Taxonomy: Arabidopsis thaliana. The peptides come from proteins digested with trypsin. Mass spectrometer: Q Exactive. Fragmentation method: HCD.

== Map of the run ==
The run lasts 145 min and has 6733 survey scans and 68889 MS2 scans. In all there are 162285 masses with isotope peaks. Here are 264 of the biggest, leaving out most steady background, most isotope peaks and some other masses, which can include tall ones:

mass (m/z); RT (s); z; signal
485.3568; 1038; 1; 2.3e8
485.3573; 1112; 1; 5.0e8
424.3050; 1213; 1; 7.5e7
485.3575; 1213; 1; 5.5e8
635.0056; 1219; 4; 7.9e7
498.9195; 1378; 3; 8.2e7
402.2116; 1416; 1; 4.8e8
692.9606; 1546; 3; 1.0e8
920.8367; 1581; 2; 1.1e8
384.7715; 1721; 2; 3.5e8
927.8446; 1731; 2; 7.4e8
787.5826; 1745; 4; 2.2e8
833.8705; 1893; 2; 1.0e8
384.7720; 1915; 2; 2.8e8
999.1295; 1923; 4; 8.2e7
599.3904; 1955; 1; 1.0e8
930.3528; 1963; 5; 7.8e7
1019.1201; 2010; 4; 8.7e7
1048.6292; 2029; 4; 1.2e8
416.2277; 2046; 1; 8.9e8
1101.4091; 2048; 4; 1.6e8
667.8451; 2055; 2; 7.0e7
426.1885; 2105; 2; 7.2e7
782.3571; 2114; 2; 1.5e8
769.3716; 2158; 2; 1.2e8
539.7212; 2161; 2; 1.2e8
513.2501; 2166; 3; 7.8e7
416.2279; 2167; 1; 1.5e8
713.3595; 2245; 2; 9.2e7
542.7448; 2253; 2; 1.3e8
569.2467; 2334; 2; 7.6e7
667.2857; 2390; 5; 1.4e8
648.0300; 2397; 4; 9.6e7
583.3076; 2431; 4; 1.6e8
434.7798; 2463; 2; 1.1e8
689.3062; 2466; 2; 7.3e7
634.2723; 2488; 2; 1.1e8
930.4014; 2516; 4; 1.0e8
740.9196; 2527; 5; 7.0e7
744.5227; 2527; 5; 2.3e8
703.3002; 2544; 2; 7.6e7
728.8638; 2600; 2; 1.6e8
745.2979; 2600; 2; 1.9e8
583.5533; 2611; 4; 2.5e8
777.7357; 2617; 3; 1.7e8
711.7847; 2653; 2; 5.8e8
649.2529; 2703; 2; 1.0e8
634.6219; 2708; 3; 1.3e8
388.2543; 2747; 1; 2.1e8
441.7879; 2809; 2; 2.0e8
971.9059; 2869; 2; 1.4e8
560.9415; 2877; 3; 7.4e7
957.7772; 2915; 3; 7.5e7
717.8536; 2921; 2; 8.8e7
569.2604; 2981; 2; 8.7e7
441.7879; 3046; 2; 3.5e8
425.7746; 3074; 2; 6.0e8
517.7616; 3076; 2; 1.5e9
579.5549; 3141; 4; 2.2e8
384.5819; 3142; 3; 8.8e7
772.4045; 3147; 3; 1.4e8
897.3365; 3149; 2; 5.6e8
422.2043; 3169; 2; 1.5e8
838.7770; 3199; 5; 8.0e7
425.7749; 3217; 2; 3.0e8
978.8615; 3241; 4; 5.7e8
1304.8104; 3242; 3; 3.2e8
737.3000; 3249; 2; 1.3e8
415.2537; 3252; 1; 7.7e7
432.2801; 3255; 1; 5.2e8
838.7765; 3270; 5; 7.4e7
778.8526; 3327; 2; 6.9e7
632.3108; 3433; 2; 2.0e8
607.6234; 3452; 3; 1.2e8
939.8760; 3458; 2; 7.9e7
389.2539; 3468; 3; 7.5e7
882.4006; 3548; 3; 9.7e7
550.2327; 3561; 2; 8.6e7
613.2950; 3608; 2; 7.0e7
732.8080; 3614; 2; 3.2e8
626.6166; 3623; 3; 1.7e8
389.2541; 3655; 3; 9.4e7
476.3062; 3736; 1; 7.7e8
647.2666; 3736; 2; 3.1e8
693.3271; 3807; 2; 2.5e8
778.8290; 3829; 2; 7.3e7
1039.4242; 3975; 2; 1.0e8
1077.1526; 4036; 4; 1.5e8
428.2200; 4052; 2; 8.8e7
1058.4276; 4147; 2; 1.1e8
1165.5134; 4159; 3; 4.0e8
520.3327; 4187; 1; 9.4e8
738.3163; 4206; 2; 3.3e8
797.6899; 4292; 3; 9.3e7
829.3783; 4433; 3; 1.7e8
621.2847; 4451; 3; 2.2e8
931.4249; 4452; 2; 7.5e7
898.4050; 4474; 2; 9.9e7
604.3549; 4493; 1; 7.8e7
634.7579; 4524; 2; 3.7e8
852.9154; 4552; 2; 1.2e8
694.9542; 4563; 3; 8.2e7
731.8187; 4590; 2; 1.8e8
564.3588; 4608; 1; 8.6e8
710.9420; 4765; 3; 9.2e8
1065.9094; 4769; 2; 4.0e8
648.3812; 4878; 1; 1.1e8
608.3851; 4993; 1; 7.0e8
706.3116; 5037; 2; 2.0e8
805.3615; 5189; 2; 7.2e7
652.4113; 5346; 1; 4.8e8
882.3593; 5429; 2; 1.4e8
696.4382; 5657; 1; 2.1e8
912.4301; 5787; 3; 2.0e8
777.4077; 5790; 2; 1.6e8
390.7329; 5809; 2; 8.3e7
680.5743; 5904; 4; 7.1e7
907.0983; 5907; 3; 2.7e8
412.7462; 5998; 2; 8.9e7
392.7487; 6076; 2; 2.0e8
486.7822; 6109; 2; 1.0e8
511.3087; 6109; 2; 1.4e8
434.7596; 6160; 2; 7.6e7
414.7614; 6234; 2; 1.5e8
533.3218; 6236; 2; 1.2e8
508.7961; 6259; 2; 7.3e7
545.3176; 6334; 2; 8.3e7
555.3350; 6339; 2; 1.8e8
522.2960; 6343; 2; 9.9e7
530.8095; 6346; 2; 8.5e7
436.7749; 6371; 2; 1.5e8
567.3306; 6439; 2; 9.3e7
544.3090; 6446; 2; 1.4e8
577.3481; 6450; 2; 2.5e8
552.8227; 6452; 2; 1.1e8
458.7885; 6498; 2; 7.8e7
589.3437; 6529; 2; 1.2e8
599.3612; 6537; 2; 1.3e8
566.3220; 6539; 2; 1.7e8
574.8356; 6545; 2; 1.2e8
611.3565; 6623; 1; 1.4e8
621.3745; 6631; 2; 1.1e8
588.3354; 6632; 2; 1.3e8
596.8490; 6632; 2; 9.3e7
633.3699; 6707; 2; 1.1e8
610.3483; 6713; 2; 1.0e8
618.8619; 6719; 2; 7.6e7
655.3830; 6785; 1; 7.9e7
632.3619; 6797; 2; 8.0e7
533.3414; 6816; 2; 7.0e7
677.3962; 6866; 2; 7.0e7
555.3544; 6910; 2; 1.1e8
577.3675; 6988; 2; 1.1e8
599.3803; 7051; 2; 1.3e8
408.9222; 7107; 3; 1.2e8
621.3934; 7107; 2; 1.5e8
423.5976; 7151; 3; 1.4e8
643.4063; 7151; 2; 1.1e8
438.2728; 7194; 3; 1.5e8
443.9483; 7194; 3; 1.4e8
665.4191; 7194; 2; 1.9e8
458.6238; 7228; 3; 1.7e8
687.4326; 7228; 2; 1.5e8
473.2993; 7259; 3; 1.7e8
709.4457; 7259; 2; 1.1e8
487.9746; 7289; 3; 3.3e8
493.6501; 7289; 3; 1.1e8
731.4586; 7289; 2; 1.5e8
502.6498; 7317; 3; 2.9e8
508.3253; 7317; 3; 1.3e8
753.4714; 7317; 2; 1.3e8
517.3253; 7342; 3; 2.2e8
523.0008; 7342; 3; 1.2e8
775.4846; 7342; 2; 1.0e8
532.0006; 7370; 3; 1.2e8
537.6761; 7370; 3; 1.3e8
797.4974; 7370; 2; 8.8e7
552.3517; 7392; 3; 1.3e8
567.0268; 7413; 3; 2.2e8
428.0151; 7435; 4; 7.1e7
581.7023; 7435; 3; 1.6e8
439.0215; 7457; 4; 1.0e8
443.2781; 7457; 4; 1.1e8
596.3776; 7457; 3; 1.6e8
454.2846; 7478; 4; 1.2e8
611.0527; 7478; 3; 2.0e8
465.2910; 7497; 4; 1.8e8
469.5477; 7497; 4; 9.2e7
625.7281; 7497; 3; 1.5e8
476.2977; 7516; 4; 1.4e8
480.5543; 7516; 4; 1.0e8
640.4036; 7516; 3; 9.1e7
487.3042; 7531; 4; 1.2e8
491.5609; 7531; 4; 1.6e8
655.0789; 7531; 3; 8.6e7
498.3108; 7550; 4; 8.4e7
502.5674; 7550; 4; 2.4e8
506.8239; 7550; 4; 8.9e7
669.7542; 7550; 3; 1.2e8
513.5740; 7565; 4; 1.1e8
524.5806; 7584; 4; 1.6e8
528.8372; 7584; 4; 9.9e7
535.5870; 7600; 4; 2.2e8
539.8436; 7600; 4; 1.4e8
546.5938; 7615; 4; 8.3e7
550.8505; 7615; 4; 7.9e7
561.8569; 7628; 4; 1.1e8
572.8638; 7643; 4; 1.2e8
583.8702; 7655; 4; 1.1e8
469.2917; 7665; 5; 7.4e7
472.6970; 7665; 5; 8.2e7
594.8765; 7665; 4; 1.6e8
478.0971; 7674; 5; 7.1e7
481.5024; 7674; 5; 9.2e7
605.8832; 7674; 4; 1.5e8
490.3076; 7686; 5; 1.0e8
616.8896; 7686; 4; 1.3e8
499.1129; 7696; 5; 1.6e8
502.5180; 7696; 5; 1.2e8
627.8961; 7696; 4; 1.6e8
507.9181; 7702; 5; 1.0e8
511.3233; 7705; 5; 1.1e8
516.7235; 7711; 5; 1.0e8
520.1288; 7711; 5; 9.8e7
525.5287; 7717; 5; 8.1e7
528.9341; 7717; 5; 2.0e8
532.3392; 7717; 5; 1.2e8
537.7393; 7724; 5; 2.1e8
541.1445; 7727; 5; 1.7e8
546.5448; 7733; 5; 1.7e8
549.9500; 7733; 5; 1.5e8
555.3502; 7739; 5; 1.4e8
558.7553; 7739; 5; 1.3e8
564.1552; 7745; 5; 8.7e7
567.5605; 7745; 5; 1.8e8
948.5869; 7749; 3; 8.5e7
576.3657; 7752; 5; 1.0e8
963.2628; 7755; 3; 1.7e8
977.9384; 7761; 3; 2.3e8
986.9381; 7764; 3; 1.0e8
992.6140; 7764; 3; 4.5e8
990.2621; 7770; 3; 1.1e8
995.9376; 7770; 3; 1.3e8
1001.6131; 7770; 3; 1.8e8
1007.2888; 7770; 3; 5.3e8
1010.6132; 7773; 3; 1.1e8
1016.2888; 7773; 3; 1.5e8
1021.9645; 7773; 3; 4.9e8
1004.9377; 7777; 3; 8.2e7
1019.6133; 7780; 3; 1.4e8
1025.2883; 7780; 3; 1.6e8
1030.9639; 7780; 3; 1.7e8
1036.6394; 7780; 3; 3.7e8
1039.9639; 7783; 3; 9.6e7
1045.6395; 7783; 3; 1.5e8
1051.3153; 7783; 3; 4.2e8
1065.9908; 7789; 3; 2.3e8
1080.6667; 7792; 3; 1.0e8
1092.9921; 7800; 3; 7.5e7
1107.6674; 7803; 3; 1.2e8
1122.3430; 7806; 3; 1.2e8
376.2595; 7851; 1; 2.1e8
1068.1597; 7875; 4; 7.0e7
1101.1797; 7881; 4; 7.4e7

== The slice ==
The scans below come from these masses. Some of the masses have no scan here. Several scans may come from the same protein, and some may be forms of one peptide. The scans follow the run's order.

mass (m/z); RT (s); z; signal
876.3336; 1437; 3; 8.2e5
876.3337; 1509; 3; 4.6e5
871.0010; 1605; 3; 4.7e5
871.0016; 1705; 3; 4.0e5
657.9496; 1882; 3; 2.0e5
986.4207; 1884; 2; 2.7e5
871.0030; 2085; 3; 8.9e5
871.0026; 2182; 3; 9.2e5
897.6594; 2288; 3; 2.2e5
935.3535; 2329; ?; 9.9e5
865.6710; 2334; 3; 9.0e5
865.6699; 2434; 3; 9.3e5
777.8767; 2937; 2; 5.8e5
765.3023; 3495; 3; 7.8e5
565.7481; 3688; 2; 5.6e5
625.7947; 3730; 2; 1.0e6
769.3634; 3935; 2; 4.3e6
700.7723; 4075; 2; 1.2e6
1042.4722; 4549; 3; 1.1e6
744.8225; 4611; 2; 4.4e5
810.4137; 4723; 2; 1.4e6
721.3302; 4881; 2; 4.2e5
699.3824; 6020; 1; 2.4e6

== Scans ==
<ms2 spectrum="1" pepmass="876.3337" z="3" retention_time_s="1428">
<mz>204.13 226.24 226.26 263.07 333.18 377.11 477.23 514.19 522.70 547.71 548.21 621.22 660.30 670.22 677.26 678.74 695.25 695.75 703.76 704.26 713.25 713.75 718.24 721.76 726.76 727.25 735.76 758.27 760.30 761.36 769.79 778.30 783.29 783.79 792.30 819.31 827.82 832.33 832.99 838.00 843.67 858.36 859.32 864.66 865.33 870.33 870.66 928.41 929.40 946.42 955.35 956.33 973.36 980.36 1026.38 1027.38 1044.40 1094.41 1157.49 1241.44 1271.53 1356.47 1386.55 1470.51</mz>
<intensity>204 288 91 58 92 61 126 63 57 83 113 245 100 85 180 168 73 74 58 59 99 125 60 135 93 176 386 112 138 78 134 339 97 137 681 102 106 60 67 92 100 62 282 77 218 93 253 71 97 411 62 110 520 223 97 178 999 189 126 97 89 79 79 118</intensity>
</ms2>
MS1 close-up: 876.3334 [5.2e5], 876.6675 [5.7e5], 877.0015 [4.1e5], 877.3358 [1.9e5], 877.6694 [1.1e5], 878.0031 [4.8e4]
Identified fragments:
204.13	y2+ +GK
333.18	y3+ +E
477.23	y5+ +GS
758.27	y7+ +NS[+79.9663]
859.32	y8+ +T
973.36	y9+ +N
1044.40	y10+ +A
522.70	y10++
1157.49	y11+ +I
1271.53	y12+ +N
1386.55	y13+ +D
263.07	b2+ +M[+15.9949]D
548.21	b4+ +RE
677.26	b5+ +E
778.30	b6+ +T
865.33	b7+ +S
980.36	b8+ +D
1094.41	b9+ +N
547.71	b9++
1241.44	b10+ +M[+15.9949]
621.22	b10++
1356.47	b11+ +D
678.74	b11++
1470.51	b12+ +N
735.76	b12++
792.30	b13++ +I
827.82	b14++ +A
660.30	y7-H3PO4+
955.35	y9-H2O+
956.33	y9-NH3+
946.42	y10-H3PO4+
1026.38	y10-H2O+
1027.38	y10-NH3+
514.19	y10-NH3++
760.30	b6-H2O+
670.22	b11-NH3++
726.76	b12-H2O++
727.25	b12-NH3++
783.29	b13-H2O++
783.79	b13-NH3++
819.31	b14-NH3++
870.33	precursor-H2O+++
870.66	precursor-NH3+++
377.11	int DNM[+15.9949]
Possible sequences: {"M[+15.9949]DREETSDNM[+15.9949]DNIANTNS[+79.9663]GSEGK": "fairly high, 95%"}

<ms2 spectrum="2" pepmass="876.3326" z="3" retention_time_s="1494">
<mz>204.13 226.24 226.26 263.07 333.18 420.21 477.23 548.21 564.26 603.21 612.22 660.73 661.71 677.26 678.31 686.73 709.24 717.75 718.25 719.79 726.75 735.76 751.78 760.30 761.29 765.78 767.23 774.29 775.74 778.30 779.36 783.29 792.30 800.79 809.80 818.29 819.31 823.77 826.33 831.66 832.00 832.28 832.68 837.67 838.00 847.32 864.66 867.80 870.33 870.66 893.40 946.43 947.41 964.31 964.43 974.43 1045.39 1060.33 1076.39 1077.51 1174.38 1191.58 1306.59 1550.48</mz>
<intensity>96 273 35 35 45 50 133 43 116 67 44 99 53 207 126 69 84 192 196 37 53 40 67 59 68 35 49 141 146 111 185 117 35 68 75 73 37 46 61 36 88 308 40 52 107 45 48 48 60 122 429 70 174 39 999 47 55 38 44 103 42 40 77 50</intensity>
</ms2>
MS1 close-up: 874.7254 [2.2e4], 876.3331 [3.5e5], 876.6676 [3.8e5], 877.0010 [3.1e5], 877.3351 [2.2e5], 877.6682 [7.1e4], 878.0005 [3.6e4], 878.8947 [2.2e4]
Same precursor as scan 1. A modification may sit on another residue here, which would move the fragments between the two sites. Shared peaks include scan 1's b2+, b4+, b5+, b6+, y2+, y3+ and y5+.
Identified fragments:
204.13	y2+ +GK
333.18	y3+ +E
420.21	y4+ +S
477.23	y5+ +G
564.26	y6+ +S
678.31	y7+ +N
779.36	y8+ +T
893.40	y9+ +N
964.43	y10+ +A
1077.51	y11+ +I
1306.59	y13+ +DN
263.07	b2+ +M[+15.9949]D
548.21	b4+ +RE
677.26	b5+ +E
778.30	b6+ +T
1060.33	b8+ +S[+79.9663]D
1174.38	b9+ +N
1550.48	b12+ +M[+15.9949]DN
775.74	b12++
832.28	b13++ +I
867.80	b14++ +A
946.43	y10-H2O+
947.41	y10-NH3+
760.30	b6-H2O+
847.32	b7-H3PO4+
1076.39	b9-H3PO4+
612.22	b10-H3PO4++
726.75	b12-H3PO4++
767.23	b12-NH3++
783.29	b13-H3PO4++
823.77	b13-NH3++
870.33	precursor-H2O+++
870.66	precursor-NH3+++
Possible sequences: {"M[+15.9949]DREETS[+79.9663]DNM[+15.9949]DNIANTNSGSEGK": "fairly high, 95%", "M[+15.9949]DREET[+79.9663]SDNM[+15.9949]DNIANTNSGSEGK": "very low, 5%"}
Same sequence; the site is what is uncertain.

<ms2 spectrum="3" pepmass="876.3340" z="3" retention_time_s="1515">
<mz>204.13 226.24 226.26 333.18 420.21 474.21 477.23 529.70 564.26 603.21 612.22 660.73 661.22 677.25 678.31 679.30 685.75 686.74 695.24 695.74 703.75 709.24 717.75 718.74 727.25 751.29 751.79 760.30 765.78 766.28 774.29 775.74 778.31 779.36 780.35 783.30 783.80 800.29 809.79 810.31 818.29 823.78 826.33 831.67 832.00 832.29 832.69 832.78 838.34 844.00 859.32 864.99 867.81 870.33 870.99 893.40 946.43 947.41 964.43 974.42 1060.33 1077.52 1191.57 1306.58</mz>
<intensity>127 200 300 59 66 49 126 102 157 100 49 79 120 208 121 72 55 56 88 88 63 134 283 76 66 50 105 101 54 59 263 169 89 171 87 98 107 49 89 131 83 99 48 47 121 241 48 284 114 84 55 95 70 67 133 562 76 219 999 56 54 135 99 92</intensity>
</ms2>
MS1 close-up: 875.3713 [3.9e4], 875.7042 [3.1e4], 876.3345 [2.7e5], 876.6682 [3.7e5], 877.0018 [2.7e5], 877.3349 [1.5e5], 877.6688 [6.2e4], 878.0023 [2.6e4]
The same precursor as scan 1. A modification may sit on another residue here, which would move the fragments between the two sites. The peaks in common include that scan's b5+, b6+, y2+, y3+ and y5+.
Identified fragments:
204.13	y2+ +GK
333.18	y3+ +E
420.21	y4+ +S
477.23	y5+ +G
564.26	y6+ +S
678.31	y7+ +N
779.36	y8+ +T
893.40	y9+ +N
964.43	y10+ +A
1077.52	y11+ +I
1191.57	y12+ +N
1306.58	y13+ +D
677.25	b5+
778.31	b6+ +T
1060.33	b8+ +S[+79.9663]D
661.22	b10++ +NM[+15.9949]
775.74	b12++ +DN
832.29	b13++ +I
867.81	b14++ +A
946.43	y10-H2O+
947.41	y10-NH3+
474.21	y10-NH3++
760.30	b6-H2O+
612.22	b10-H3PO4++
783.30	b13-H3PO4++
823.78	b13-NH3++
870.33	precursor-H2O+++
783.80	b13-H3PO4++ iso1
832.78	b13++ iso1
Possible sequences: {"M[+15.9949]DREETS[+79.9663]DNM[+15.9949]DNIANTNSGSEGK": "fairly high, 90%", "M[+15.9949]DREET[+79.9663]SDNM[+15.9949]DNIANTNSGSEGK": "very low, 5%"}
Same sequence; the site is what is uncertain.

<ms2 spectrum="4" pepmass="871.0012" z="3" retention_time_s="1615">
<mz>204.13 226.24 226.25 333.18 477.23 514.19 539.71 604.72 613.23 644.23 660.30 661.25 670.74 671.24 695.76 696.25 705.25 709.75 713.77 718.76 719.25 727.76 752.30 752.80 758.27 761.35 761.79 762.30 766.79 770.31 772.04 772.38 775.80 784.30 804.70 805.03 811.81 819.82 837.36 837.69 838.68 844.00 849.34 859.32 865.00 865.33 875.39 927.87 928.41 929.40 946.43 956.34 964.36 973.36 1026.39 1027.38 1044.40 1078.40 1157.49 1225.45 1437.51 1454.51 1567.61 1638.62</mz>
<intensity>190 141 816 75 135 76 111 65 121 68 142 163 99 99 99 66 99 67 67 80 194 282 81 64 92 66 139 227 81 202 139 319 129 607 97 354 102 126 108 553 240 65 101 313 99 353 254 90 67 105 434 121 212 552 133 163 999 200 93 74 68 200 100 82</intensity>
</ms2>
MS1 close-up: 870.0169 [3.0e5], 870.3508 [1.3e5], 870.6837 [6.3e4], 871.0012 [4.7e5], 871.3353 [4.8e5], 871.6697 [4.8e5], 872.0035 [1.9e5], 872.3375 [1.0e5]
Compared with scan 2, the neutral mass is about 15.99 Da lighter. Shared peaks include that scan's y2+, y3+ and y5+. Moved by the same mass: that scan's b5+ to 661.25, b6+ to 762.30.
Identified fragments:
204.13	y2+ +GK
333.18	y3+ +E
477.23	y5+ +GS
644.23	y6+ +S[+79.9663]
758.27	y7+ +N
859.32	y8+ +T
973.36	y9+ +N
1044.40	y10+ +A
1157.49	y11+ +I
661.25	b5+
762.30	b6+ +T
849.34	b7+ +S
964.36	b8+ +D
1078.40	b9+ +N
539.71	b9++
1225.45	b10+ +M[+15.9949]
613.23	b10++
670.74	b11++ +D
1454.51	b12+ +N
727.76	b12++
1567.61	b13+ +I
784.30	b13++
1638.62	b14+ +A
819.82	b14++
660.30	y7-H3PO4+
761.35	y8-H3PO4+
875.39	y9-H3PO4+
956.34	y9-NH3+
946.43	y10-H3PO4+
1026.39	y10-H2O+
1027.38	y10-NH3+
514.19	y10-NH3++
718.76	b12-H2O++
719.25	b12-NH3++
775.80	b13-NH3++
865.00	precursor-H2O+++
865.33	precursor-NH3+++
671.24	b11++ iso1
Possible sequences: {"MDREETSDNM[+15.9949]DNIANTNS[+79.9663]GSEGK": "fairly high, 90%", "MDREETSDNM[+15.9949]DNIANTNSGS[+79.9663]EGK": "very low, 5%"}
Same sequence; the site is what is uncertain.

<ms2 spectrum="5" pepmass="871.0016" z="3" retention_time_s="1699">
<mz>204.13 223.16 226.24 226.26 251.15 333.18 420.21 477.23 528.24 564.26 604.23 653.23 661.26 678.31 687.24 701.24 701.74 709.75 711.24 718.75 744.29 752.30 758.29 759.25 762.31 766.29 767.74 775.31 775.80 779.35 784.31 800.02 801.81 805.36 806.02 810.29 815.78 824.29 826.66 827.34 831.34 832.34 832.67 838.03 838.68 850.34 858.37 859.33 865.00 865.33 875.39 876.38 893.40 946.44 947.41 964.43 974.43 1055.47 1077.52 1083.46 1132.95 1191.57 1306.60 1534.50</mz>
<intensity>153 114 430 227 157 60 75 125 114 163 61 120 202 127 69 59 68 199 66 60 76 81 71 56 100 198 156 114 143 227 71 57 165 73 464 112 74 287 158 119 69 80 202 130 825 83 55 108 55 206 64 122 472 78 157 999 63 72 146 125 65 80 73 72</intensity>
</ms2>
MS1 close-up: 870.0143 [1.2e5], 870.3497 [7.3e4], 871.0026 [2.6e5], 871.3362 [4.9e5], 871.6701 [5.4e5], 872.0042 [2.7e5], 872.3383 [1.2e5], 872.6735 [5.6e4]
The same precursor as scan 4. A modification may sit on another residue here, which would move the fragments between the two sites. The peaks in common include that scan's b5+, b6+, y2+, y3+ and y5+.
Identified fragments:
204.13	y2+ +GK
333.18	y3+ +E
420.21	y4+ +S
477.23	y5+ +G
564.26	y6+ +S
678.31	y7+ +N
779.35	y8+ +T
893.40	y9+ +N
964.43	y10+ +A
1077.52	y11+ +I
1191.57	y12+ +N
1306.60	y13+ +D
661.26	b5+
762.31	b6+ +T
1534.50	b12+
767.74	b12++
824.29	b13++ +I
875.39	y9-H2O+
876.38	y9-NH3+
947.41	y10-NH3+
831.34	b7-H3PO4+
604.23	b10-H3PO4++
718.75	b12-H3PO4++
775.31	b13-H3PO4++
815.78	b13-NH3++
865.00	precursor-H2O+++
865.33	precursor-NH3+++
775.80	b13-H3PO4++ iso1
Possible sequences: {"MDREETS[+79.9663]DNM[+15.9949]DNIANTNSGSEGK": "fairly high, 95%"}

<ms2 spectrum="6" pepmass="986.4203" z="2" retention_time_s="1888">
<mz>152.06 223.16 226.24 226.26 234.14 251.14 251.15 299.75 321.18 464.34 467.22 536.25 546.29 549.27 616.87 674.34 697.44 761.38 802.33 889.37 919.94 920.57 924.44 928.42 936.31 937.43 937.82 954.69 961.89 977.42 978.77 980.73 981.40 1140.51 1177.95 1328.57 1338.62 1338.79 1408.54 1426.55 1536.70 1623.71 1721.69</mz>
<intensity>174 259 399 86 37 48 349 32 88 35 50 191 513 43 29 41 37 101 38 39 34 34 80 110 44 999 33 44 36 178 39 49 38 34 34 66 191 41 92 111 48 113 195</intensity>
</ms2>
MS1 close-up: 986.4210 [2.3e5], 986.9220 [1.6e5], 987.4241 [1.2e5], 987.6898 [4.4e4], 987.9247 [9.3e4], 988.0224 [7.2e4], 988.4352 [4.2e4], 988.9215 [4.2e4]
Identified fragments:
234.14	y2+ +SK
321.18	y3+ +S
546.29	y5+ +PQ
761.38	y7+ +SQ
924.44	y8+ +Y
1140.51	y10+ +SE
1338.62	y12+ +PT
1721.69	y15+ +SES[+79.9663]
251.15	b2+ +HI
467.22	b4+ +SE
1426.55	b12+
1623.71	y15-H3PO4+
536.25	b5-H3PO4+
1328.57	b12-H3PO4+
1408.54	b12-H2O+
223.16	a2+
937.43	precursor-H3PO4++
977.42	precursor-H2O++
Possible sequences: {"HISES[+79.9663]PTSEYSQPQSSK": "high, 98%"}

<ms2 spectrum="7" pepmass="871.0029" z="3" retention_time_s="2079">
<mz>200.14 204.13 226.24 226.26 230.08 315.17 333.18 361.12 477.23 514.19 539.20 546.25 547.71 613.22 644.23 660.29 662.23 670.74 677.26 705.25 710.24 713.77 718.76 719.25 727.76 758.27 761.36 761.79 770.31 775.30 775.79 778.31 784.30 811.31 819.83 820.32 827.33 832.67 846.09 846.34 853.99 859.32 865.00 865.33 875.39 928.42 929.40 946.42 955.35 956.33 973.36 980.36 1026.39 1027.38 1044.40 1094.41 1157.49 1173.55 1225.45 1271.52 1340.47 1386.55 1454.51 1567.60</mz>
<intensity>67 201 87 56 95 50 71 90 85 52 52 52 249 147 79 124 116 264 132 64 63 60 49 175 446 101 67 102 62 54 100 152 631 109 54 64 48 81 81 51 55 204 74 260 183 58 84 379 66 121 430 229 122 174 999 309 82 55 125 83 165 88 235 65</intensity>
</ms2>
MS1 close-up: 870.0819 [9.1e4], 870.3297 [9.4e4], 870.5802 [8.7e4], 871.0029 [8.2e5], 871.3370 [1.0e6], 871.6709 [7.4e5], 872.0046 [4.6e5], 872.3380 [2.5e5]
The same precursor as scan 5, but 6 min later. A modification may sit on another residue here, which would move the fragments between the two sites. Recurring here: scan 5's y2+, y3+ and y5+.
Identified fragments:
204.13	y2+ +GK
333.18	y3+ +E
477.23	y5+ +GS
644.23	y6+ +S[+79.9663]
758.27	y7+ +N
859.32	y8+ +T
973.36	y9+ +N
1044.40	y10+ +A
1157.49	y11+ +I
1271.52	y12+ +N
1386.55	y13+ +D
677.26	b5+
778.31	b6+ +T
865.33	b7+ +S
980.36	b8+ +D
1094.41	b9+ +N
547.71	b9++
1225.45	b10+ +M
613.22	b10++
1340.47	b11+ +D
670.74	b11++
1454.51	b12+ +N
727.76	b12++
1567.60	b13+ +I
784.30	b13++
819.83	b14++ +A
315.17	y3-H2O+
546.25	y6-H3PO4+
660.29	y7-H3PO4+
875.39	y9-H3PO4+
955.35	y9-H2O+
956.33	y9-NH3+
946.42	y10-H3PO4+
1026.39	y10-H2O+
1027.38	y10-NH3+
514.19	y10-NH3++
1173.55	y12-H3PO4+
539.20	b9-NH3++
662.23	b11-NH3++
718.76	b12-H2O++
719.25	b12-NH3++
775.30	b13-H2O++
775.79	b13-NH3++
811.31	b14-NH3++
865.00	precursor-H2O+++
230.08	int DN
361.12	int DNM
820.32	b14++ iso1
Possible sequences: {"M[+15.9949]DREETSDNMDNIANTNS[+79.9663]GSEGK": "fairly high, 90%", "M[+15.9949]DREETSDNMDNIANTNSGS[+79.9663]EGK": "very low, 5%"}
Same sequence; the site is what is uncertain.

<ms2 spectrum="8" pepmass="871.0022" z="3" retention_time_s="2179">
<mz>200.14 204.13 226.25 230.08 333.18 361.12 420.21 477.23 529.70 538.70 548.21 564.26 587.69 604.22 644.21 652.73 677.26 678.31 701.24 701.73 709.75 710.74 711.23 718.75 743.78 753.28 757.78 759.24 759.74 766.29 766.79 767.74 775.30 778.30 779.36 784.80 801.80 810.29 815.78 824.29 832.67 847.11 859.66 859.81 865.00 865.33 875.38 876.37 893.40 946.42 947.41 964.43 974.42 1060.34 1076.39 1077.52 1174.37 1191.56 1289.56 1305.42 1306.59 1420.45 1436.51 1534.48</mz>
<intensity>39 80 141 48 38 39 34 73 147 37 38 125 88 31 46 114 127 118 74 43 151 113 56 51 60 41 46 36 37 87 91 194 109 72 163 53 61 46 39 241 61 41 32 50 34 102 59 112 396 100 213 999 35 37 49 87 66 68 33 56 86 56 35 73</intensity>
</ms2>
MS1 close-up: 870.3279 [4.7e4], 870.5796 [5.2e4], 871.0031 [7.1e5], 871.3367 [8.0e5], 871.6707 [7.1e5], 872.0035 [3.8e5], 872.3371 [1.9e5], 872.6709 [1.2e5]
Same precursor as scan 5, but 8 min later. A modification may sit on another residue here, which would move the fragments between the two sites. Shared peaks include scan 5's y6+, y7+, y8+, y9+, y10+, y11+, y12+ and y13+.
Identified fragments:
204.13	y2+ +GK
333.18	y3+ +E
420.21	y4+ +S
477.23	y5+ +G
564.26	y6+ +S
678.31	y7+ +N
779.36	y8+ +T
893.40	y9+ +N
964.43	y10+ +A
1077.52	y11+ +I
1191.56	y12+ +N
1306.59	y13+ +D
548.21	b4+
677.26	b5+ +E
778.30	b6+ +T
1060.34	b8+ +S[+79.9663]D
1174.37	b9+ +N
587.69	b9++
1305.42	b10+ +M
1420.45	b11+ +D
1534.48	b12+ +N
767.74	b12++
824.29	b13++ +I
859.81	b14++ +A
875.38	y9-H2O+
876.37	y9-NH3+
946.42	y10-H2O+
947.41	y10-NH3+
1289.56	y13-NH3+
1076.39	b9-H3PO4+
538.70	b9-H3PO4++
604.22	b10-H3PO4++
644.21	b10-H2O++
1436.51	b12-H3PO4+
718.75	b12-H3PO4++
759.24	b12-NH3++
775.30	b13-H3PO4++
815.78	b13-NH3++
865.00	precursor-H2O+++
865.33	precursor-NH3+++
230.08	int DN
361.12	int DNM
759.74	b12-NH3++ iso1
Possible sequences: {"M[+15.9949]DREETS[+79.9663]DNMDNIANTNSGSEGK": "fairly high, 95%"}

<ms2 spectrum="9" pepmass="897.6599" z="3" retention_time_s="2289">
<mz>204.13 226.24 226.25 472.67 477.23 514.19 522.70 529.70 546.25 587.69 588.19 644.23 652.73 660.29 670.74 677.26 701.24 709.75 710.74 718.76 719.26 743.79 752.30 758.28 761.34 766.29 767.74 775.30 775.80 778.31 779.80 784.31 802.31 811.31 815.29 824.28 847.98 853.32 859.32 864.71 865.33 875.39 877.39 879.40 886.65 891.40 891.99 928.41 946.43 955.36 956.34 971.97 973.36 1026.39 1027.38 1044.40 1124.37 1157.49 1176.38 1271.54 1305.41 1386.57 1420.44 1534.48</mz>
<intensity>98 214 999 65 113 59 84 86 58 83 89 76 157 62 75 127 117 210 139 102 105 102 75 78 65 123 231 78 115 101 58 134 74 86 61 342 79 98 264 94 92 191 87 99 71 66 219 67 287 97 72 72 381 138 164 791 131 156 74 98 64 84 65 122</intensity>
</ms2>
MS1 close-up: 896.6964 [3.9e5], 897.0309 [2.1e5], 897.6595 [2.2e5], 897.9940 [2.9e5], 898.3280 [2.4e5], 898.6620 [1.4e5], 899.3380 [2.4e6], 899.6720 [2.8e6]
Relative to scan 3, this peptide measures about 63.98 Da heavier. Recurring here: that scan's b5+, b6+, y2+ and y5+.
Identified fragments:
204.13	y2+ +GK
477.23	y5+ +GSE
644.23	y6+ +S[+79.9663]
758.28	y7+ +N
859.32	y8+ +T
973.36	y9+ +N
1044.40	y10+ +A
522.70	y10++
1157.49	y11+ +I
1271.54	y12+ +N
677.26	b5+
778.31	b6+ +T
587.69	b9++ +S[+79.9663]DN
1305.41	b10+ +M
1420.44	b11+ +D
1534.48	b12+ +N
767.74	b12++
824.28	b13++ +I
546.25	y6-H3PO4+
660.29	y7-H3PO4+
761.34	y8-H3PO4+
875.39	y9-H3PO4+
955.36	y9-H2O+
956.34	y9-NH3+
946.43	y10-H3PO4+
1026.39	y10-H2O+
1027.38	y10-NH3+
514.19	y10-NH3++
718.76	b12-H3PO4++
775.30	b13-H3PO4++
815.29	b13-H2O++
891.99	precursor-NH3+++
588.19	b9++ iso1
719.26	b12-H3PO4++ iso1
775.80	b13-H3PO4++ iso1
Possible sequences: {"M[+15.9949]DREETS[+79.9663]DNMDNIANTNS[+79.9663]GSEGK": "fairly high, 85%", "M[+15.9949]DREETS[+79.9663]DNMDNIANTNSGS[+79.9663]EGK": "very low, 10%"}
Same sequence; the site is what is uncertain.

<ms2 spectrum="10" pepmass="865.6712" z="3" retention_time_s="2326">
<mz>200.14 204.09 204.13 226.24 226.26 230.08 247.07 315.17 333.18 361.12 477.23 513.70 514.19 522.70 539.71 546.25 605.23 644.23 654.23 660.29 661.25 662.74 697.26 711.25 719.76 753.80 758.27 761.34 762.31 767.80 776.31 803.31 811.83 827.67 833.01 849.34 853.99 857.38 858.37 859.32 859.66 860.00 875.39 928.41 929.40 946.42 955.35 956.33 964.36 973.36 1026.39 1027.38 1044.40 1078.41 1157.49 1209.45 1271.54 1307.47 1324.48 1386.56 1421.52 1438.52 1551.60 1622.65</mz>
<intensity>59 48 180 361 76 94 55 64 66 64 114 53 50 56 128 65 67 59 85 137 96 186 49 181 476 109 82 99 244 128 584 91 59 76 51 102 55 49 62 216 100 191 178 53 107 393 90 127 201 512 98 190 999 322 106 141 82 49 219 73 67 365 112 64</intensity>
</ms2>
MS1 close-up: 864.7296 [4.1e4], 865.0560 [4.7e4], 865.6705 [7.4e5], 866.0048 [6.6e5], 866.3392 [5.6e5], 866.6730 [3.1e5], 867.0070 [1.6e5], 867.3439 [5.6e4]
Compared with scan 4, the neutral mass is about 15.99 Da lighter. Shared peaks include scan 4's y3+, y5+, y6+, y7+, y8+, y9+, y10+ and y11+. Shifted by that mass, divided by the ion's charge: that scan's b10+ to 1209.45, b10++ to 605.23, b11++ to 662.74, b12+ to 1438.52, b12++ to 719.76.
Identified fragments:
204.13	y2+ +GK
333.18	y3+ +E
477.23	y5+ +GS
644.23	y6+ +S[+79.9663]
758.27	y7+ +N
859.32	y8+ +T
973.36	y9+ +N
1044.40	y10+ +A
522.70	y10++
1157.49	y11+ +I
1386.56	y13+ +DN
247.07	b2+ +MD
762.31	b6+
849.34	b7+ +S
964.36	b8+ +D
1078.41	b9+ +N
539.71	b9++
1209.45	b10+ +M
605.23	b10++
1324.48	b11+ +D
662.74	b11++
1438.52	b12+ +N
719.76	b12++
1551.60	b13+ +I
776.31	b13++
1622.65	b14+ +A
811.83	b14++
315.17	y3-H2O+
546.25	y6-H3PO4+
660.29	y7-H3PO4+
761.34	y8-H3PO4+
875.39	y9-H3PO4+
955.35	y9-H2O+
956.33	y9-NH3+
946.42	y10-H3PO4+
1026.39	y10-H2O+
1027.38	y10-NH3+
513.70	y10-H2O++
514.19	y10-NH3++
654.23	b11-NH3++
711.25	b12-NH3++
767.80	b13-NH3++
803.31	b14-NH3++
833.01	precursor-H3PO4+++
859.66	precursor-H2O+++
860.00	precursor-NH3+++
230.08	int DN
361.12	int DNM
Possible sequences: {"MDREETSDNMDNIANTNS[+79.9663]GSEGK": "fairly high, 90%", "MDREETSDNMDNIANTNSGS[+79.9663]EGK": "very low, 5%"}
Same sequence; the site is what is uncertain.

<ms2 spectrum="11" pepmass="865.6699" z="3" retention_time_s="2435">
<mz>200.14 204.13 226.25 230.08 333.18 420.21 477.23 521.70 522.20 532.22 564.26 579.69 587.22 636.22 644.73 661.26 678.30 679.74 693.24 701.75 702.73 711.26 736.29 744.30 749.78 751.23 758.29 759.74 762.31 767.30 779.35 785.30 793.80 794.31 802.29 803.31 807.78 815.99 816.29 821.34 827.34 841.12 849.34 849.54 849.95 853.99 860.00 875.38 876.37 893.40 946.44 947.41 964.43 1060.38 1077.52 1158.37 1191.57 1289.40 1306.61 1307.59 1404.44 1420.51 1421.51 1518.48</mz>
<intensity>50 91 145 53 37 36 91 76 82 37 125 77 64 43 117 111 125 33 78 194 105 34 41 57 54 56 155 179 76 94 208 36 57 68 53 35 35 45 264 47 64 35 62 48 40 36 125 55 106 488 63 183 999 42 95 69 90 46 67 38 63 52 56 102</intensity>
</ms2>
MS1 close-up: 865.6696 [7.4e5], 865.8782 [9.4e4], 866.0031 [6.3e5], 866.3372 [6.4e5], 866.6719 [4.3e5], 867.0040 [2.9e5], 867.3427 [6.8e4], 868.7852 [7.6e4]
Same precursor as scan 10, but 2 min later. A modification may sit on another residue here, which would move the fragments between the two sites. The peaks in common include that scan's b6+, y2+, y3+ and y5+.
Identified fragments:
204.13	y2+ +GK
333.18	y3+ +E
420.21	y4+ +S
477.23	y5+ +G
564.26	y6+ +S
678.30	y7+ +N
779.35	y8+ +T
893.40	y9+ +N
964.43	y10+ +A
1077.52	y11+ +I
532.22	b4+
661.26	b5+ +E
762.31	b6+ +T
1158.37	b9+ +S[+79.9663]DN
579.69	b9++
1404.44	b11+ +MD
702.73	b11++
1518.48	b12+ +N
759.74	b12++
816.29	b13++ +I
875.38	y9-H2O+
876.37	y9-NH3+
947.41	y10-NH3+
744.30	b6-H2O+
1420.51	b12-H3PO4+
751.23	b12-NH3++
767.30	b13-H3PO4++
807.78	b13-NH3++
860.00	precursor-NH3+++
230.08	int DN
1421.51	b12-H3PO4+ iso1
Possible sequences: {"MDREETS[+79.9663]DNMDNIANTNSGSEGK": "fairly high, 95%"}

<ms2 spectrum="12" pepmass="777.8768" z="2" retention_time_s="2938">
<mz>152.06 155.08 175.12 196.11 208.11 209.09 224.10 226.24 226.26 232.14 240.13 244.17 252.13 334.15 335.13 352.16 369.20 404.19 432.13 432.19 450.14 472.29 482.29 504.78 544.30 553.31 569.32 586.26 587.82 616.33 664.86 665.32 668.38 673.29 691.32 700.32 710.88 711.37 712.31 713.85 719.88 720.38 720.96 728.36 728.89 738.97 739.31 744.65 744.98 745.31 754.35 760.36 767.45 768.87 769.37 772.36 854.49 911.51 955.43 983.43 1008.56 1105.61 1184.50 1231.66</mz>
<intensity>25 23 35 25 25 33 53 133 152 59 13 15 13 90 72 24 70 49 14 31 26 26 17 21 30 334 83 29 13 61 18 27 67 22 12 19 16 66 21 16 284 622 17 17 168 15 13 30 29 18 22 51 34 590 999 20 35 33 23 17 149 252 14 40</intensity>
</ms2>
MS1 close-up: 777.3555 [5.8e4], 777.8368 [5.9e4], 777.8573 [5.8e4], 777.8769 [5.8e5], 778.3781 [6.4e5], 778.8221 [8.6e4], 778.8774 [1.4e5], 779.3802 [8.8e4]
Identified fragments:
175.12	y1+ +R
232.14	y2+ +G
369.20	y3+ +H
482.29	y4+ +L
569.32	y5+ +S
668.38	y6+ +V
767.45	y7+ +V
854.49	y8+ +S
911.51	y9+ +G
1008.56	y10+ +P
504.78	y10++
1105.61	y11+ +P
553.31	y11++
665.32	y13++ +GS[+79.9663]
713.85	y14++ +P
450.14	b4+
544.30	y11-H2O++
587.82	y12-H3PO4++
1231.66	y13-H3PO4+
616.33	y13-H3PO4++
664.86	y14-H3PO4++
208.11	b2-H2O+
209.09	b2-NH3+
352.16	b4-H3PO4+
432.13	b4-H2O+
728.89	precursor-H3PO4++
768.87	precursor-H2O++
769.37	precursor-NH3++
155.08	int PG
252.13	int PPG
Possible sequences: {"QPGS[+79.9663]PPGSVVSLHGR": "high, 99%"}

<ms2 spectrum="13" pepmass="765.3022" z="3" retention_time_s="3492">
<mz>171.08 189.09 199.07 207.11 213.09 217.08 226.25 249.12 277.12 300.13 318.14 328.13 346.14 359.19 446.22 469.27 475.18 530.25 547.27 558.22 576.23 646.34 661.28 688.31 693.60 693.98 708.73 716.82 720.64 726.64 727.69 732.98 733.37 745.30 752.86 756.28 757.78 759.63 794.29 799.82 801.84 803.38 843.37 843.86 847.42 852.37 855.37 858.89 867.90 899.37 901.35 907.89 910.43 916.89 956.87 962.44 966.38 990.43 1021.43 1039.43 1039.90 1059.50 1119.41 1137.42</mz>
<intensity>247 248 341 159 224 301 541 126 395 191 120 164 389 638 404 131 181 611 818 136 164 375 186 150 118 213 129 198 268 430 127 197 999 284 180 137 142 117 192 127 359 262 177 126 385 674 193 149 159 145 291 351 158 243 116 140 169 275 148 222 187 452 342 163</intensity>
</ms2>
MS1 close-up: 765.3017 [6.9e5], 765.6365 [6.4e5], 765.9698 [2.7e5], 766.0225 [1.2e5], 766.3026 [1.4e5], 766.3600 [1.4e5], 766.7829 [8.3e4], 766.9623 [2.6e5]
Identified fragments:
359.19	y3+ +PDK
446.22	y4+ +S
547.27	y5+ +T
646.34	y6+ +V
733.37	y7+ +S
847.42	y8+ +N
962.44	y9+ +D
1059.50	y10+ +P
530.25	y10++
794.29	y14++
901.35	y16++ +TL
217.08	b2+ +ES
745.30	y14-H3PO4++
801.84	y15-H3PO4++
852.37	y16-H3PO4++
916.89	y17-H3PO4++
956.87	y17-H2O++
990.43	y18-H3PO4++
199.07	b2-H2O+
346.14	b3-H2O+
475.18	b4-H2O+
576.23	b5-H2O+
1137.42	b10-H3PO4+
189.09	a2+
759.63	precursor-NH3+++
213.09	int PD
249.12	int FE-CO
277.12	int FE
Possible sequences: {"ESFETLS[+79.9663]HGS[+79.9663]PDNSVTSPDK": "high, 99%"}

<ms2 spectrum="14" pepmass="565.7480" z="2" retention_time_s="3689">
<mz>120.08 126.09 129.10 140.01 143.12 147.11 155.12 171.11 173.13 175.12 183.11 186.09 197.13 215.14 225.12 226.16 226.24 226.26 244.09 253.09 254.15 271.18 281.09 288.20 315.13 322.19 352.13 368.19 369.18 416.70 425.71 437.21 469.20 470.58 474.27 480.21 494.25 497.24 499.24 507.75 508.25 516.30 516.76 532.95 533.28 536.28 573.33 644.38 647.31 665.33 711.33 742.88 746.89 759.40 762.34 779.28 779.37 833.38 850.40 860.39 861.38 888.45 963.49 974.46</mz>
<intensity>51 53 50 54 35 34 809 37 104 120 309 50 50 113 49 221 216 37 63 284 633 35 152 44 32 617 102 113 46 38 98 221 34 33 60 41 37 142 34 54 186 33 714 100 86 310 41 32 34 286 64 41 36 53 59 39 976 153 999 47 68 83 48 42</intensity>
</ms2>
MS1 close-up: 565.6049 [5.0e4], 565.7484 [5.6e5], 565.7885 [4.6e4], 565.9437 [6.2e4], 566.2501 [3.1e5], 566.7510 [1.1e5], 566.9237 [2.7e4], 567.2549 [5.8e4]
Identified fragments:
175.12	y1+ +R
322.19	y2+ +F
437.21	y3+ +D
536.28	y4+ +V
665.33	y5+ +E
779.37	y6+ +N
850.40	y7+ +A
425.71	y7++
963.49	y8+ +I
281.09	b2+ +S[+79.9663]I
352.13	b3+ +A
647.31	y5-H2O+
762.34	y6-NH3+
833.38	y7-NH3+
416.70	y7-H2O++
183.11	b2-H3PO4+
254.15	b3-H3PO4+
368.19	b4-H3PO4+
497.24	b5-H3PO4+
711.33	b7-H3PO4+
140.01	a1+
253.09	a2+
516.76	precursor-H3PO4++
186.09	int AN
244.09	int NE
315.13	int ANE
120.08	immonium F
Possible sequences: {"S[+79.9663]IANEVDFR": "high, 99%"}

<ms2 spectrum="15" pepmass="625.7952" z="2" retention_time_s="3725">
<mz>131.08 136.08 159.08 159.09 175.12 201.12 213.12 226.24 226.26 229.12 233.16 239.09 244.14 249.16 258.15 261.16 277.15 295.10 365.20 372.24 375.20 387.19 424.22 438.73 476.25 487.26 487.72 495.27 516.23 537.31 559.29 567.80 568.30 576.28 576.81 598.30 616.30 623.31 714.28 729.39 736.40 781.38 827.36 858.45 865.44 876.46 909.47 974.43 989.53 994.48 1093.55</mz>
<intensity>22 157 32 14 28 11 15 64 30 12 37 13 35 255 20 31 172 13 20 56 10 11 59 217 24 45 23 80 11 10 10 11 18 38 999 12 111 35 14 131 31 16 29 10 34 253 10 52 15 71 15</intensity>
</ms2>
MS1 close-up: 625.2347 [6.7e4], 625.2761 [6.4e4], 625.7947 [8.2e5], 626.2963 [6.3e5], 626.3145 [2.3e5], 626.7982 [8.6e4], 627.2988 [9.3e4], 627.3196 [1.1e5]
Identified fragments:
175.12	y1+ +R
714.28	y5+
827.36	y6+ +L
974.43	y7+ +F
487.72	y7++
277.15	b2+ +YL
424.22	b3+ +F
537.31	b4+ +L
781.38	b6+ +ED
909.47	b7+ +K
244.14	y2-H3PO4+
372.24	y3-H3PO4+
487.26	y4-H3PO4+
616.30	y5-H3PO4+
729.39	y6-H3PO4+
365.20	y6-H3PO4++
876.46	y7-H3PO4+
438.73	y7-H3PO4++
495.27	y8-H3PO4++
249.16	a2+
576.81	precursor-H3PO4++
233.16	int LF-CO
261.16	int LF
136.08	immonium Y
Possible sequences: {"YLFLEDKS[+79.9663]R": "high, 99%"}
Another precursor seems to contribute: SAVEELFTNNK (2+), giving b2+ 159.08, b3+ 258.15, y3+ 375.20, b4+ 387.19, y4+ 476.25, b5+ 516.23, y5+ 623.31, y6+ 736.40, y7+ 865.44, y8+ 994.48, y9+ 1093.55

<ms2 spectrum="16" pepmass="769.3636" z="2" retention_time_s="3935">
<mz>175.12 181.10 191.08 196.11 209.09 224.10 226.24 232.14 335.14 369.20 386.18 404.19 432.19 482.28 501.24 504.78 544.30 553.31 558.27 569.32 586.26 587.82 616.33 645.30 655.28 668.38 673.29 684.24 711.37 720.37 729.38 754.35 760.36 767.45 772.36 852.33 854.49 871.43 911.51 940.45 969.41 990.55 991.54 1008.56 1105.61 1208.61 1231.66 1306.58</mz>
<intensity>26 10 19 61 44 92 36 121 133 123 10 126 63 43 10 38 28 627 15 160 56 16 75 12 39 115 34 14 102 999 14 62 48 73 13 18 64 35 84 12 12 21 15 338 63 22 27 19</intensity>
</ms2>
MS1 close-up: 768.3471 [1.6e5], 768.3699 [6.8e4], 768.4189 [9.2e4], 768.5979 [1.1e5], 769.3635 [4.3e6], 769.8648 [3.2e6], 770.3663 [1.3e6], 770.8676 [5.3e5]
Compared with scan 12, this peptide measures about 17.03 Da lighter. The peaks in common include scan 12's y6+, y7+, y8+, y9+, y10+, y10++, y11+ and y11++.
Identified fragments:
175.12	y1+ +R
232.14	y2+ +G
369.20	y3+ +H
482.28	y4+ +L
569.32	y5+ +S
668.38	y6+ +V
767.45	y7+ +V
854.49	y8+ +S
911.51	y9+ +G
1008.56	y10+ +P
504.78	y10++
1105.61	y11+ +P
553.31	y11++
209.09	b2+ +[-17.0265]-QP
684.24	b7+
969.41	b10+ +SVV
1306.58	b13+ +SLH
990.55	y10-H2O+
991.54	y10-NH3+
544.30	y11-H2O++
587.82	y12-H3PO4++
1231.66	y13-H3PO4+
616.33	y13-H3PO4++
191.08	b2-H2O+
335.14	b4-H3PO4+
432.19	b5-H3PO4+
586.26	b7-H3PO4+
673.29	b8-H3PO4+
772.36	b9-H3PO4+
852.33	b9-H2O+
871.43	b10-H3PO4+
1208.61	b13-H3PO4+
181.10	a2+
720.37	precursor-H3PO4++
760.36	precursor-H2O++
Possible sequences: {"[-17.0265]-QPGS[+79.9663]PPGSVVSLHGR": "high, 99%"}

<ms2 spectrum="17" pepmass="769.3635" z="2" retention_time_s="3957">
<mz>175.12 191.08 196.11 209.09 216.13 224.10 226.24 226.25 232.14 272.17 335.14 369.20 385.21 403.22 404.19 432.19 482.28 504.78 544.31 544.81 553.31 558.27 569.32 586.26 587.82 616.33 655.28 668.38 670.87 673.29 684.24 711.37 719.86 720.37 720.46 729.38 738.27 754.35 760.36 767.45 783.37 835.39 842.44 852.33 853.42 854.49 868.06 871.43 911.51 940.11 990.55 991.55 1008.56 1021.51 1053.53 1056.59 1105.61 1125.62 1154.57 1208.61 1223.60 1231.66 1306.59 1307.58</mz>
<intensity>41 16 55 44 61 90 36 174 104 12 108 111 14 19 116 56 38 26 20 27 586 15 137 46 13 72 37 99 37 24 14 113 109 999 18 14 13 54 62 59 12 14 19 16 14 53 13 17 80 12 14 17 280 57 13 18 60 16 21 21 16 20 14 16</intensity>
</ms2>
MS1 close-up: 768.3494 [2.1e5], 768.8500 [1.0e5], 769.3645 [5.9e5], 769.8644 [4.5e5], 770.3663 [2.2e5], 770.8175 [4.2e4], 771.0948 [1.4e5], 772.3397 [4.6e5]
Same precursor as scan 16 and at about the same time. The peaks in common include that scan's y6+, y7+, y8+, y9+, y10+, y10++, y11+ and y11++.
Identified fragments:
175.12	y1+ +R
232.14	y2+ +G
369.20	y3+ +H
482.28	y4+ +L
569.32	y5+ +S
668.38	y6+ +V
767.45	y7+ +V
854.49	y8+ +S
911.51	y9+ +G
1008.56	y10+ +P
504.78	y10++
1105.61	y11+ +P
553.31	y11++
209.09	b2+ +[-17.0265]-QP
684.24	b7+
1306.59	b13+
990.55	y10-H2O+
544.31	y11-H2O++
587.82	y12-H3PO4++
1231.66	y13-H3PO4+
616.33	y13-H3PO4++
191.08	b2-H2O+
335.14	b4-H3PO4+
432.19	b5-H3PO4+
586.26	b7-H3PO4+
673.29	b8-H3PO4+
852.33	b9-H2O+
871.43	b10-H3PO4+
1208.61	b13-H3PO4+
720.37	precursor-H3PO4++
760.36	precursor-H2O++
991.55	y10-H2O+ iso1
1307.58	b13+ iso1
Possible sequences: {"[-17.0265]-QPGS[+79.9663]PPGSVVSLHGR": "high, 99%"}

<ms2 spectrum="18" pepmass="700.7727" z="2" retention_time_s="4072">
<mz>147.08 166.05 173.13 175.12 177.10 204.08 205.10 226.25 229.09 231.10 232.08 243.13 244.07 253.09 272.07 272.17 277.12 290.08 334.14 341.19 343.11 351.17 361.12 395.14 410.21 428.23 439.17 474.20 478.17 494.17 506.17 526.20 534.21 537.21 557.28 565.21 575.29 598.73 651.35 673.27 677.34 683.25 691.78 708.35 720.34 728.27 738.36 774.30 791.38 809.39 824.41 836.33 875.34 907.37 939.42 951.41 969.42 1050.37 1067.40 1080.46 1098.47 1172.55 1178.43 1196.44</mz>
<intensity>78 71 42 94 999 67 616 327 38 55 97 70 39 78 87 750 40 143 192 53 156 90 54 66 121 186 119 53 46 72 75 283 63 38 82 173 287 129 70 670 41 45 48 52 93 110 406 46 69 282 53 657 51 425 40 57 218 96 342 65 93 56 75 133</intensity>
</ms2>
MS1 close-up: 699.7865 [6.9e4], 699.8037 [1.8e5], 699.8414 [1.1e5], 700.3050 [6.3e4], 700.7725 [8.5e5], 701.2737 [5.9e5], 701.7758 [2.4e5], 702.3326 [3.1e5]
Identified fragments:
175.12	y1+ +R
272.17	y2+ +P
439.17	y3+ +S[+79.9663]
526.20	y4+ +S
673.27	y5+ +F
836.33	y6+ +Y
907.37	y7+ +A
1067.40	y8+ +C[+57.0215]
534.21	y8++
1196.44	y9+ +E
598.73	y9++
205.10	b2+ +GF
334.14	b3+ +E
494.17	b4+ +C[+57.0215]
565.21	b5+ +A
728.27	b6+ +Y
875.34	b7+ +F
341.19	y3-H3PO4+
428.23	y4-H3PO4+
575.29	y5-H3PO4+
738.36	y6-H3PO4+
809.39	y7-H3PO4+
969.42	y8-H3PO4+
1050.37	y8-NH3+
1098.47	y9-H3PO4+
1178.43	y9-H2O+
177.10	a2+
537.21	a5+
204.08	int C[+57.0215]A-CO
232.08	int C[+57.0215]A
272.07	int EC[+57.0215]-H2O
277.12	int FE
290.08	int EC[+57.0215]
343.11	int EC[+57.0215]A-H2O
361.12	int EC[+57.0215]A
395.14	int C[+57.0215]AY
Possible sequences: {"GFEC[+57.0215]AYFSS[+79.9663]PR": "high, 99%"}

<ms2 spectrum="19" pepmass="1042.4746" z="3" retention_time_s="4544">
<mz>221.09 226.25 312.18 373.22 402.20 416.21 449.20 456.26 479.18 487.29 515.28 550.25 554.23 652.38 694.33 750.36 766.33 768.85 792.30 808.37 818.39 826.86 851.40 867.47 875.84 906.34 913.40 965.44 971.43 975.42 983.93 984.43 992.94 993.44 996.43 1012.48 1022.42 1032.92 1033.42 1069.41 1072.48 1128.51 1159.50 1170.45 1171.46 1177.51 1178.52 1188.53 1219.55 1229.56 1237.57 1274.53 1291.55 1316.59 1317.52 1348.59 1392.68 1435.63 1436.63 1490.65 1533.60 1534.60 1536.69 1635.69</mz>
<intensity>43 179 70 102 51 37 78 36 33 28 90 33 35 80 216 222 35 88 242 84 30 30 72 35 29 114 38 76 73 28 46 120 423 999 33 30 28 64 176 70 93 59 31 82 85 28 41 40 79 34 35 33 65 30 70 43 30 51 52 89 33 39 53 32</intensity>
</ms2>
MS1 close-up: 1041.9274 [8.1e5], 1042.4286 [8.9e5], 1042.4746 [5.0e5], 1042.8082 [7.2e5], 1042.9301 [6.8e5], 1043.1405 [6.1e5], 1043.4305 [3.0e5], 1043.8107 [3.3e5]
Identified fragments:
373.22	y3+ +PTR
554.23	y4+ +T[+79.9663]
750.36	y6+ +PV
851.40	y7+ +T
965.44	y8+ +N
1128.51	y9+ +Y
1229.56	y10+ +T
1316.59	y11+ +S
1490.65	y13+ +SS
402.20	b5+
515.28	b6+ +I
1237.57	b14+
1536.69	b17+ +GNQ
456.26	y4-H3PO4+
652.38	y6-H3PO4+
867.47	y8-H3PO4+
1392.68	y13-H3PO4+
1219.55	b14-H2O+
487.29	a6+
Possible sequences: {"VSGSAISGGTSGFEGNQVSSSTYNTPVT[+79.9663]PTR": "fairly high, 90%"}

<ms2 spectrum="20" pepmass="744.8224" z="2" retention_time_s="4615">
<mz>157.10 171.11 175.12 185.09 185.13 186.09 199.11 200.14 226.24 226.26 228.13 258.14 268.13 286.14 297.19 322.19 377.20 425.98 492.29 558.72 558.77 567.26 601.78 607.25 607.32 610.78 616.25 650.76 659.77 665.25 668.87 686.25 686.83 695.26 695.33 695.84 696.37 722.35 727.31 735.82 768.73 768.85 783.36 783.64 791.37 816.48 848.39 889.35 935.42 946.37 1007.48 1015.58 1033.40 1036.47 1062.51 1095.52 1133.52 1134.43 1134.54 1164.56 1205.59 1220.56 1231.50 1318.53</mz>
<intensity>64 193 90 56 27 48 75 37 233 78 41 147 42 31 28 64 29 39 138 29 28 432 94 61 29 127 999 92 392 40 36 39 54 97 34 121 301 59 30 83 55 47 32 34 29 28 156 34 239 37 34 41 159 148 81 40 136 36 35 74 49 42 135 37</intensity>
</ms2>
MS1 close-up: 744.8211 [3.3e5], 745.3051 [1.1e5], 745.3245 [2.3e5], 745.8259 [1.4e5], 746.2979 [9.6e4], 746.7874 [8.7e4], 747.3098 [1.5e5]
Identified fragments:
175.12	y1+ +R
322.19	y2+ +F
492.29	y4+ +GL
607.32	y5+ +D
722.35	y6+ +D
889.35	y7+ +S[+79.9663]
946.37	y8+ +G
1033.40	y9+ +S
1231.50	y11+ +PT
616.25	y11++
1318.53	y12+ +S
659.77	y12++
171.11	b2+ +GL
258.14	b3+ +S
791.37	y7-H3PO4+
848.39	y8-H3PO4+
935.42	y9-H3PO4+
1036.47	y10-H3PO4+
558.72	y10-H2O++
1133.52	y11-H3PO4+
567.26	y11-H3PO4++
607.25	y11-H2O++
1220.56	y12-H3PO4+
610.78	y12-H3PO4++
650.76	y12-H2O++
695.84	precursor-H3PO4++
735.82	precursor-H2O++
157.10	int SP-CO
185.09	int SP
199.11	int PT
268.13	int SPT-H2O
286.14	int SPT
Possible sequences: {"GLSPTSGS[+79.9663]DDGLFR": "high, 99%"}

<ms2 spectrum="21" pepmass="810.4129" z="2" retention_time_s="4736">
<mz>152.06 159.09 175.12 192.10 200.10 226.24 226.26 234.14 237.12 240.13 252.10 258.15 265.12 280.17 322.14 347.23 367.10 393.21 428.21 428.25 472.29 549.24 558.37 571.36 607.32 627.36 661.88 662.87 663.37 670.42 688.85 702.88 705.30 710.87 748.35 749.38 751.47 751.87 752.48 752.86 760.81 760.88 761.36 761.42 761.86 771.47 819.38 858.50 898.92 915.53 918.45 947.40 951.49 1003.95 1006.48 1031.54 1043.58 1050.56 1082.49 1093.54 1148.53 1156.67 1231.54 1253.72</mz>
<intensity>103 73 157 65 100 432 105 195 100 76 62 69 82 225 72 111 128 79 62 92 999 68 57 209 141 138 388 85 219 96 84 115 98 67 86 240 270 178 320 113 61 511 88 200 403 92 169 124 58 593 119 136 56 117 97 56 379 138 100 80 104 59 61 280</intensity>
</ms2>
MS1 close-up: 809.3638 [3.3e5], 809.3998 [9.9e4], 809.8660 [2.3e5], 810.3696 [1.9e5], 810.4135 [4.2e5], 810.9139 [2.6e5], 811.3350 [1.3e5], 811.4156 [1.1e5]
Identified fragments:
175.12	y1+ +R
472.29	y4+ +PSL
571.36	y5+ +V
670.42	y6+ +V
771.47	y7+ +T
858.50	y8+ +S
915.53	y9+ +G
1043.58	y10+ +Q
1156.67	y11+ +L
1253.72	y12+ +P
627.36	y12++
710.87	y13++ +S[+79.9663]
200.10	b2+ +AQ
367.10	b3+ +S[+79.9663]
705.30	b6+ +PLQ
1148.53	b11+
661.88	y13-H3PO4++
607.32	b6-H3PO4+
951.49	b10-H3PO4+
1050.56	b11-H3PO4+
761.42	precursor-H3PO4++
Possible sequences: {"AQS[+79.9663]PLQGSTVVPSLR": "high, 99%"}

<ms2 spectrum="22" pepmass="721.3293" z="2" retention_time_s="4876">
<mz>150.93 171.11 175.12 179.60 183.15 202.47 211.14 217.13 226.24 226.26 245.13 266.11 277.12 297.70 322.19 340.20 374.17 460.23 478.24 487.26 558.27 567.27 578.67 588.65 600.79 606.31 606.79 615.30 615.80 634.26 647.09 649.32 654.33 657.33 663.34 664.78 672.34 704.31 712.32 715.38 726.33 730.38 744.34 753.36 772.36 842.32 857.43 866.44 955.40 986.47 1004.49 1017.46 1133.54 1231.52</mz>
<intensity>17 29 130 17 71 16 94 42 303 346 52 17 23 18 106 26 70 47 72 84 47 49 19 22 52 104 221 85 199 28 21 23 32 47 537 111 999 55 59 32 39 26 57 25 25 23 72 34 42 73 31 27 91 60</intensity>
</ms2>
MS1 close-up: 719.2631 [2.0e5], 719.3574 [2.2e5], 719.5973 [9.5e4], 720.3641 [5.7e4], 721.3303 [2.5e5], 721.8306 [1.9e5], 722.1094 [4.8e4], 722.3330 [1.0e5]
Identified fragments:
175.12	y1+ +R
322.19	y2+ +F
842.32	y6+
955.40	y7+ +L
1231.52	y9+ +FE
664.78	y10++ +P
211.14	b2+ +LP
487.26	b4+ +FE
866.44	b7+ +LEH
478.24	y4-H3PO4+
615.30	y5-H3PO4+
744.34	y6-H3PO4+
857.43	y7-H3PO4+
986.47	y8-H3PO4+
1133.54	y9-H3PO4+
567.27	y9-H3PO4++
615.80	y10-H3PO4++
340.20	b3-H2O+
183.15	a2+
672.34	precursor-H3PO4++
712.32	precursor-H2O++
217.13	int PF-CO
245.13	int PF
277.12	int FE
374.17	int PFE
753.36	int PFELEH
Possible sequences: {"LPFELEHS[+79.9663]SFR": "low, 50%", "LPFELEHSS[+79.9663]FR": "low, 45%"}
Same sequence; the site is what is uncertain.

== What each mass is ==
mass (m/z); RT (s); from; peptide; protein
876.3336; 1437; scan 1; M[+15.9949]DREETSDNM[+15.9949]DNIANTNS[+79.9663]GSEGK; AHL26
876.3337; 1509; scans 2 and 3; M[+15.9949]DREETS[+79.9663]DNM[+15.9949]DNIANTNSGSEGK (site uncertain); AHL26
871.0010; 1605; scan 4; MDREETSDNM[+15.9949]DNIANTNS[+79.9663]GSEGK (site uncertain); AHL26
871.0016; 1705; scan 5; MDREETS[+79.9663]DNM[+15.9949]DNIANTNSGSEGK; AHL26
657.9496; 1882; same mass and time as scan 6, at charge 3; HISES[+79.9663]PTSEYSQPQSSK; Uncharacterized protein (A0A384KC45)
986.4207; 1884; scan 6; HISES[+79.9663]PTSEYSQPQSSK; Uncharacterized protein (A0A384KC45)
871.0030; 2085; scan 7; M[+15.9949]DREETSDNMDNIANTNS[+79.9663]GSEGK (site uncertain); AHL26
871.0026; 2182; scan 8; M[+15.9949]DREETS[+79.9663]DNMDNIANTNSGSEGK; AHL26
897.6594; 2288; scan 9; M[+15.9949]DREETS[+79.9663]DNMDNIANTNS[+79.9663]GSEGK (site uncertain); AHL26
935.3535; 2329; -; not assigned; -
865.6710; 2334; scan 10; MDREETSDNMDNIANTNS[+79.9663]GSEGK (site uncertain); AHL26
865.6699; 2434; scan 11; MDREETS[+79.9663]DNMDNIANTNSGSEGK; AHL26
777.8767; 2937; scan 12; QPGS[+79.9663]PPGSVVSLHGR; AHL26
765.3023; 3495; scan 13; ESFETLS[+79.9663]HGS[+79.9663]PDNSVTSPDK; Uncharacterized protein (A0A384KC45)
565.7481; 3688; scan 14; S[+79.9663]IANEVDFR; Uncharacterized protein (A0A384KC45)
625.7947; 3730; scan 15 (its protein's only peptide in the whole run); YLFLEDKS[+79.9663]R; LECRKS5 (rests on one peptide)
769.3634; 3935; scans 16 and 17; [-17.0265]-QPGS[+79.9663]PPGSVVSLHGR; AHL26
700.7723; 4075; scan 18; GFEC[+57.0215]AYFSS[+79.9663]PR; Uncharacterized protein (A0A384KC45)
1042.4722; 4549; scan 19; VSGSAISGGTSGFEGNQVSSSTYNTPVT[+79.9663]PTR; Uncharacterized protein (A0A384KC45)
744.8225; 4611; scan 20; GLSPTSGS[+79.9663]DDGLFR; Uncharacterized protein (A0A384KC45)
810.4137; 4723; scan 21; AQS[+79.9663]PLQGSTVVPSLR; Uncharacterized protein (A0A384KC45)
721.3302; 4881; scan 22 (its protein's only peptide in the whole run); LPFELEHS[+79.9663]SFR (site uncertain); EXO70E1 (rests on one peptide)
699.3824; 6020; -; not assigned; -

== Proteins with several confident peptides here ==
- Scans 1, 2, 3, 4, 5, 7, 8, 9, 10, 11, 12, 16 and 17: 2 peptides of AT-hook motif nuclear-localized protein 26 (AHL26, Q9SZ70). These scans cover residues 74-96 and 189-203 of its 339 residues.
- Scans 6, 13, 14, 18, 19, 20 and 21: 7 peptides of Uncharacterized protein (At3g52240, A0A384KC45). These scans cover residues 139-149, 288-302, 306-334, 357-373, 611-641 and 665-678 of its 680 residues.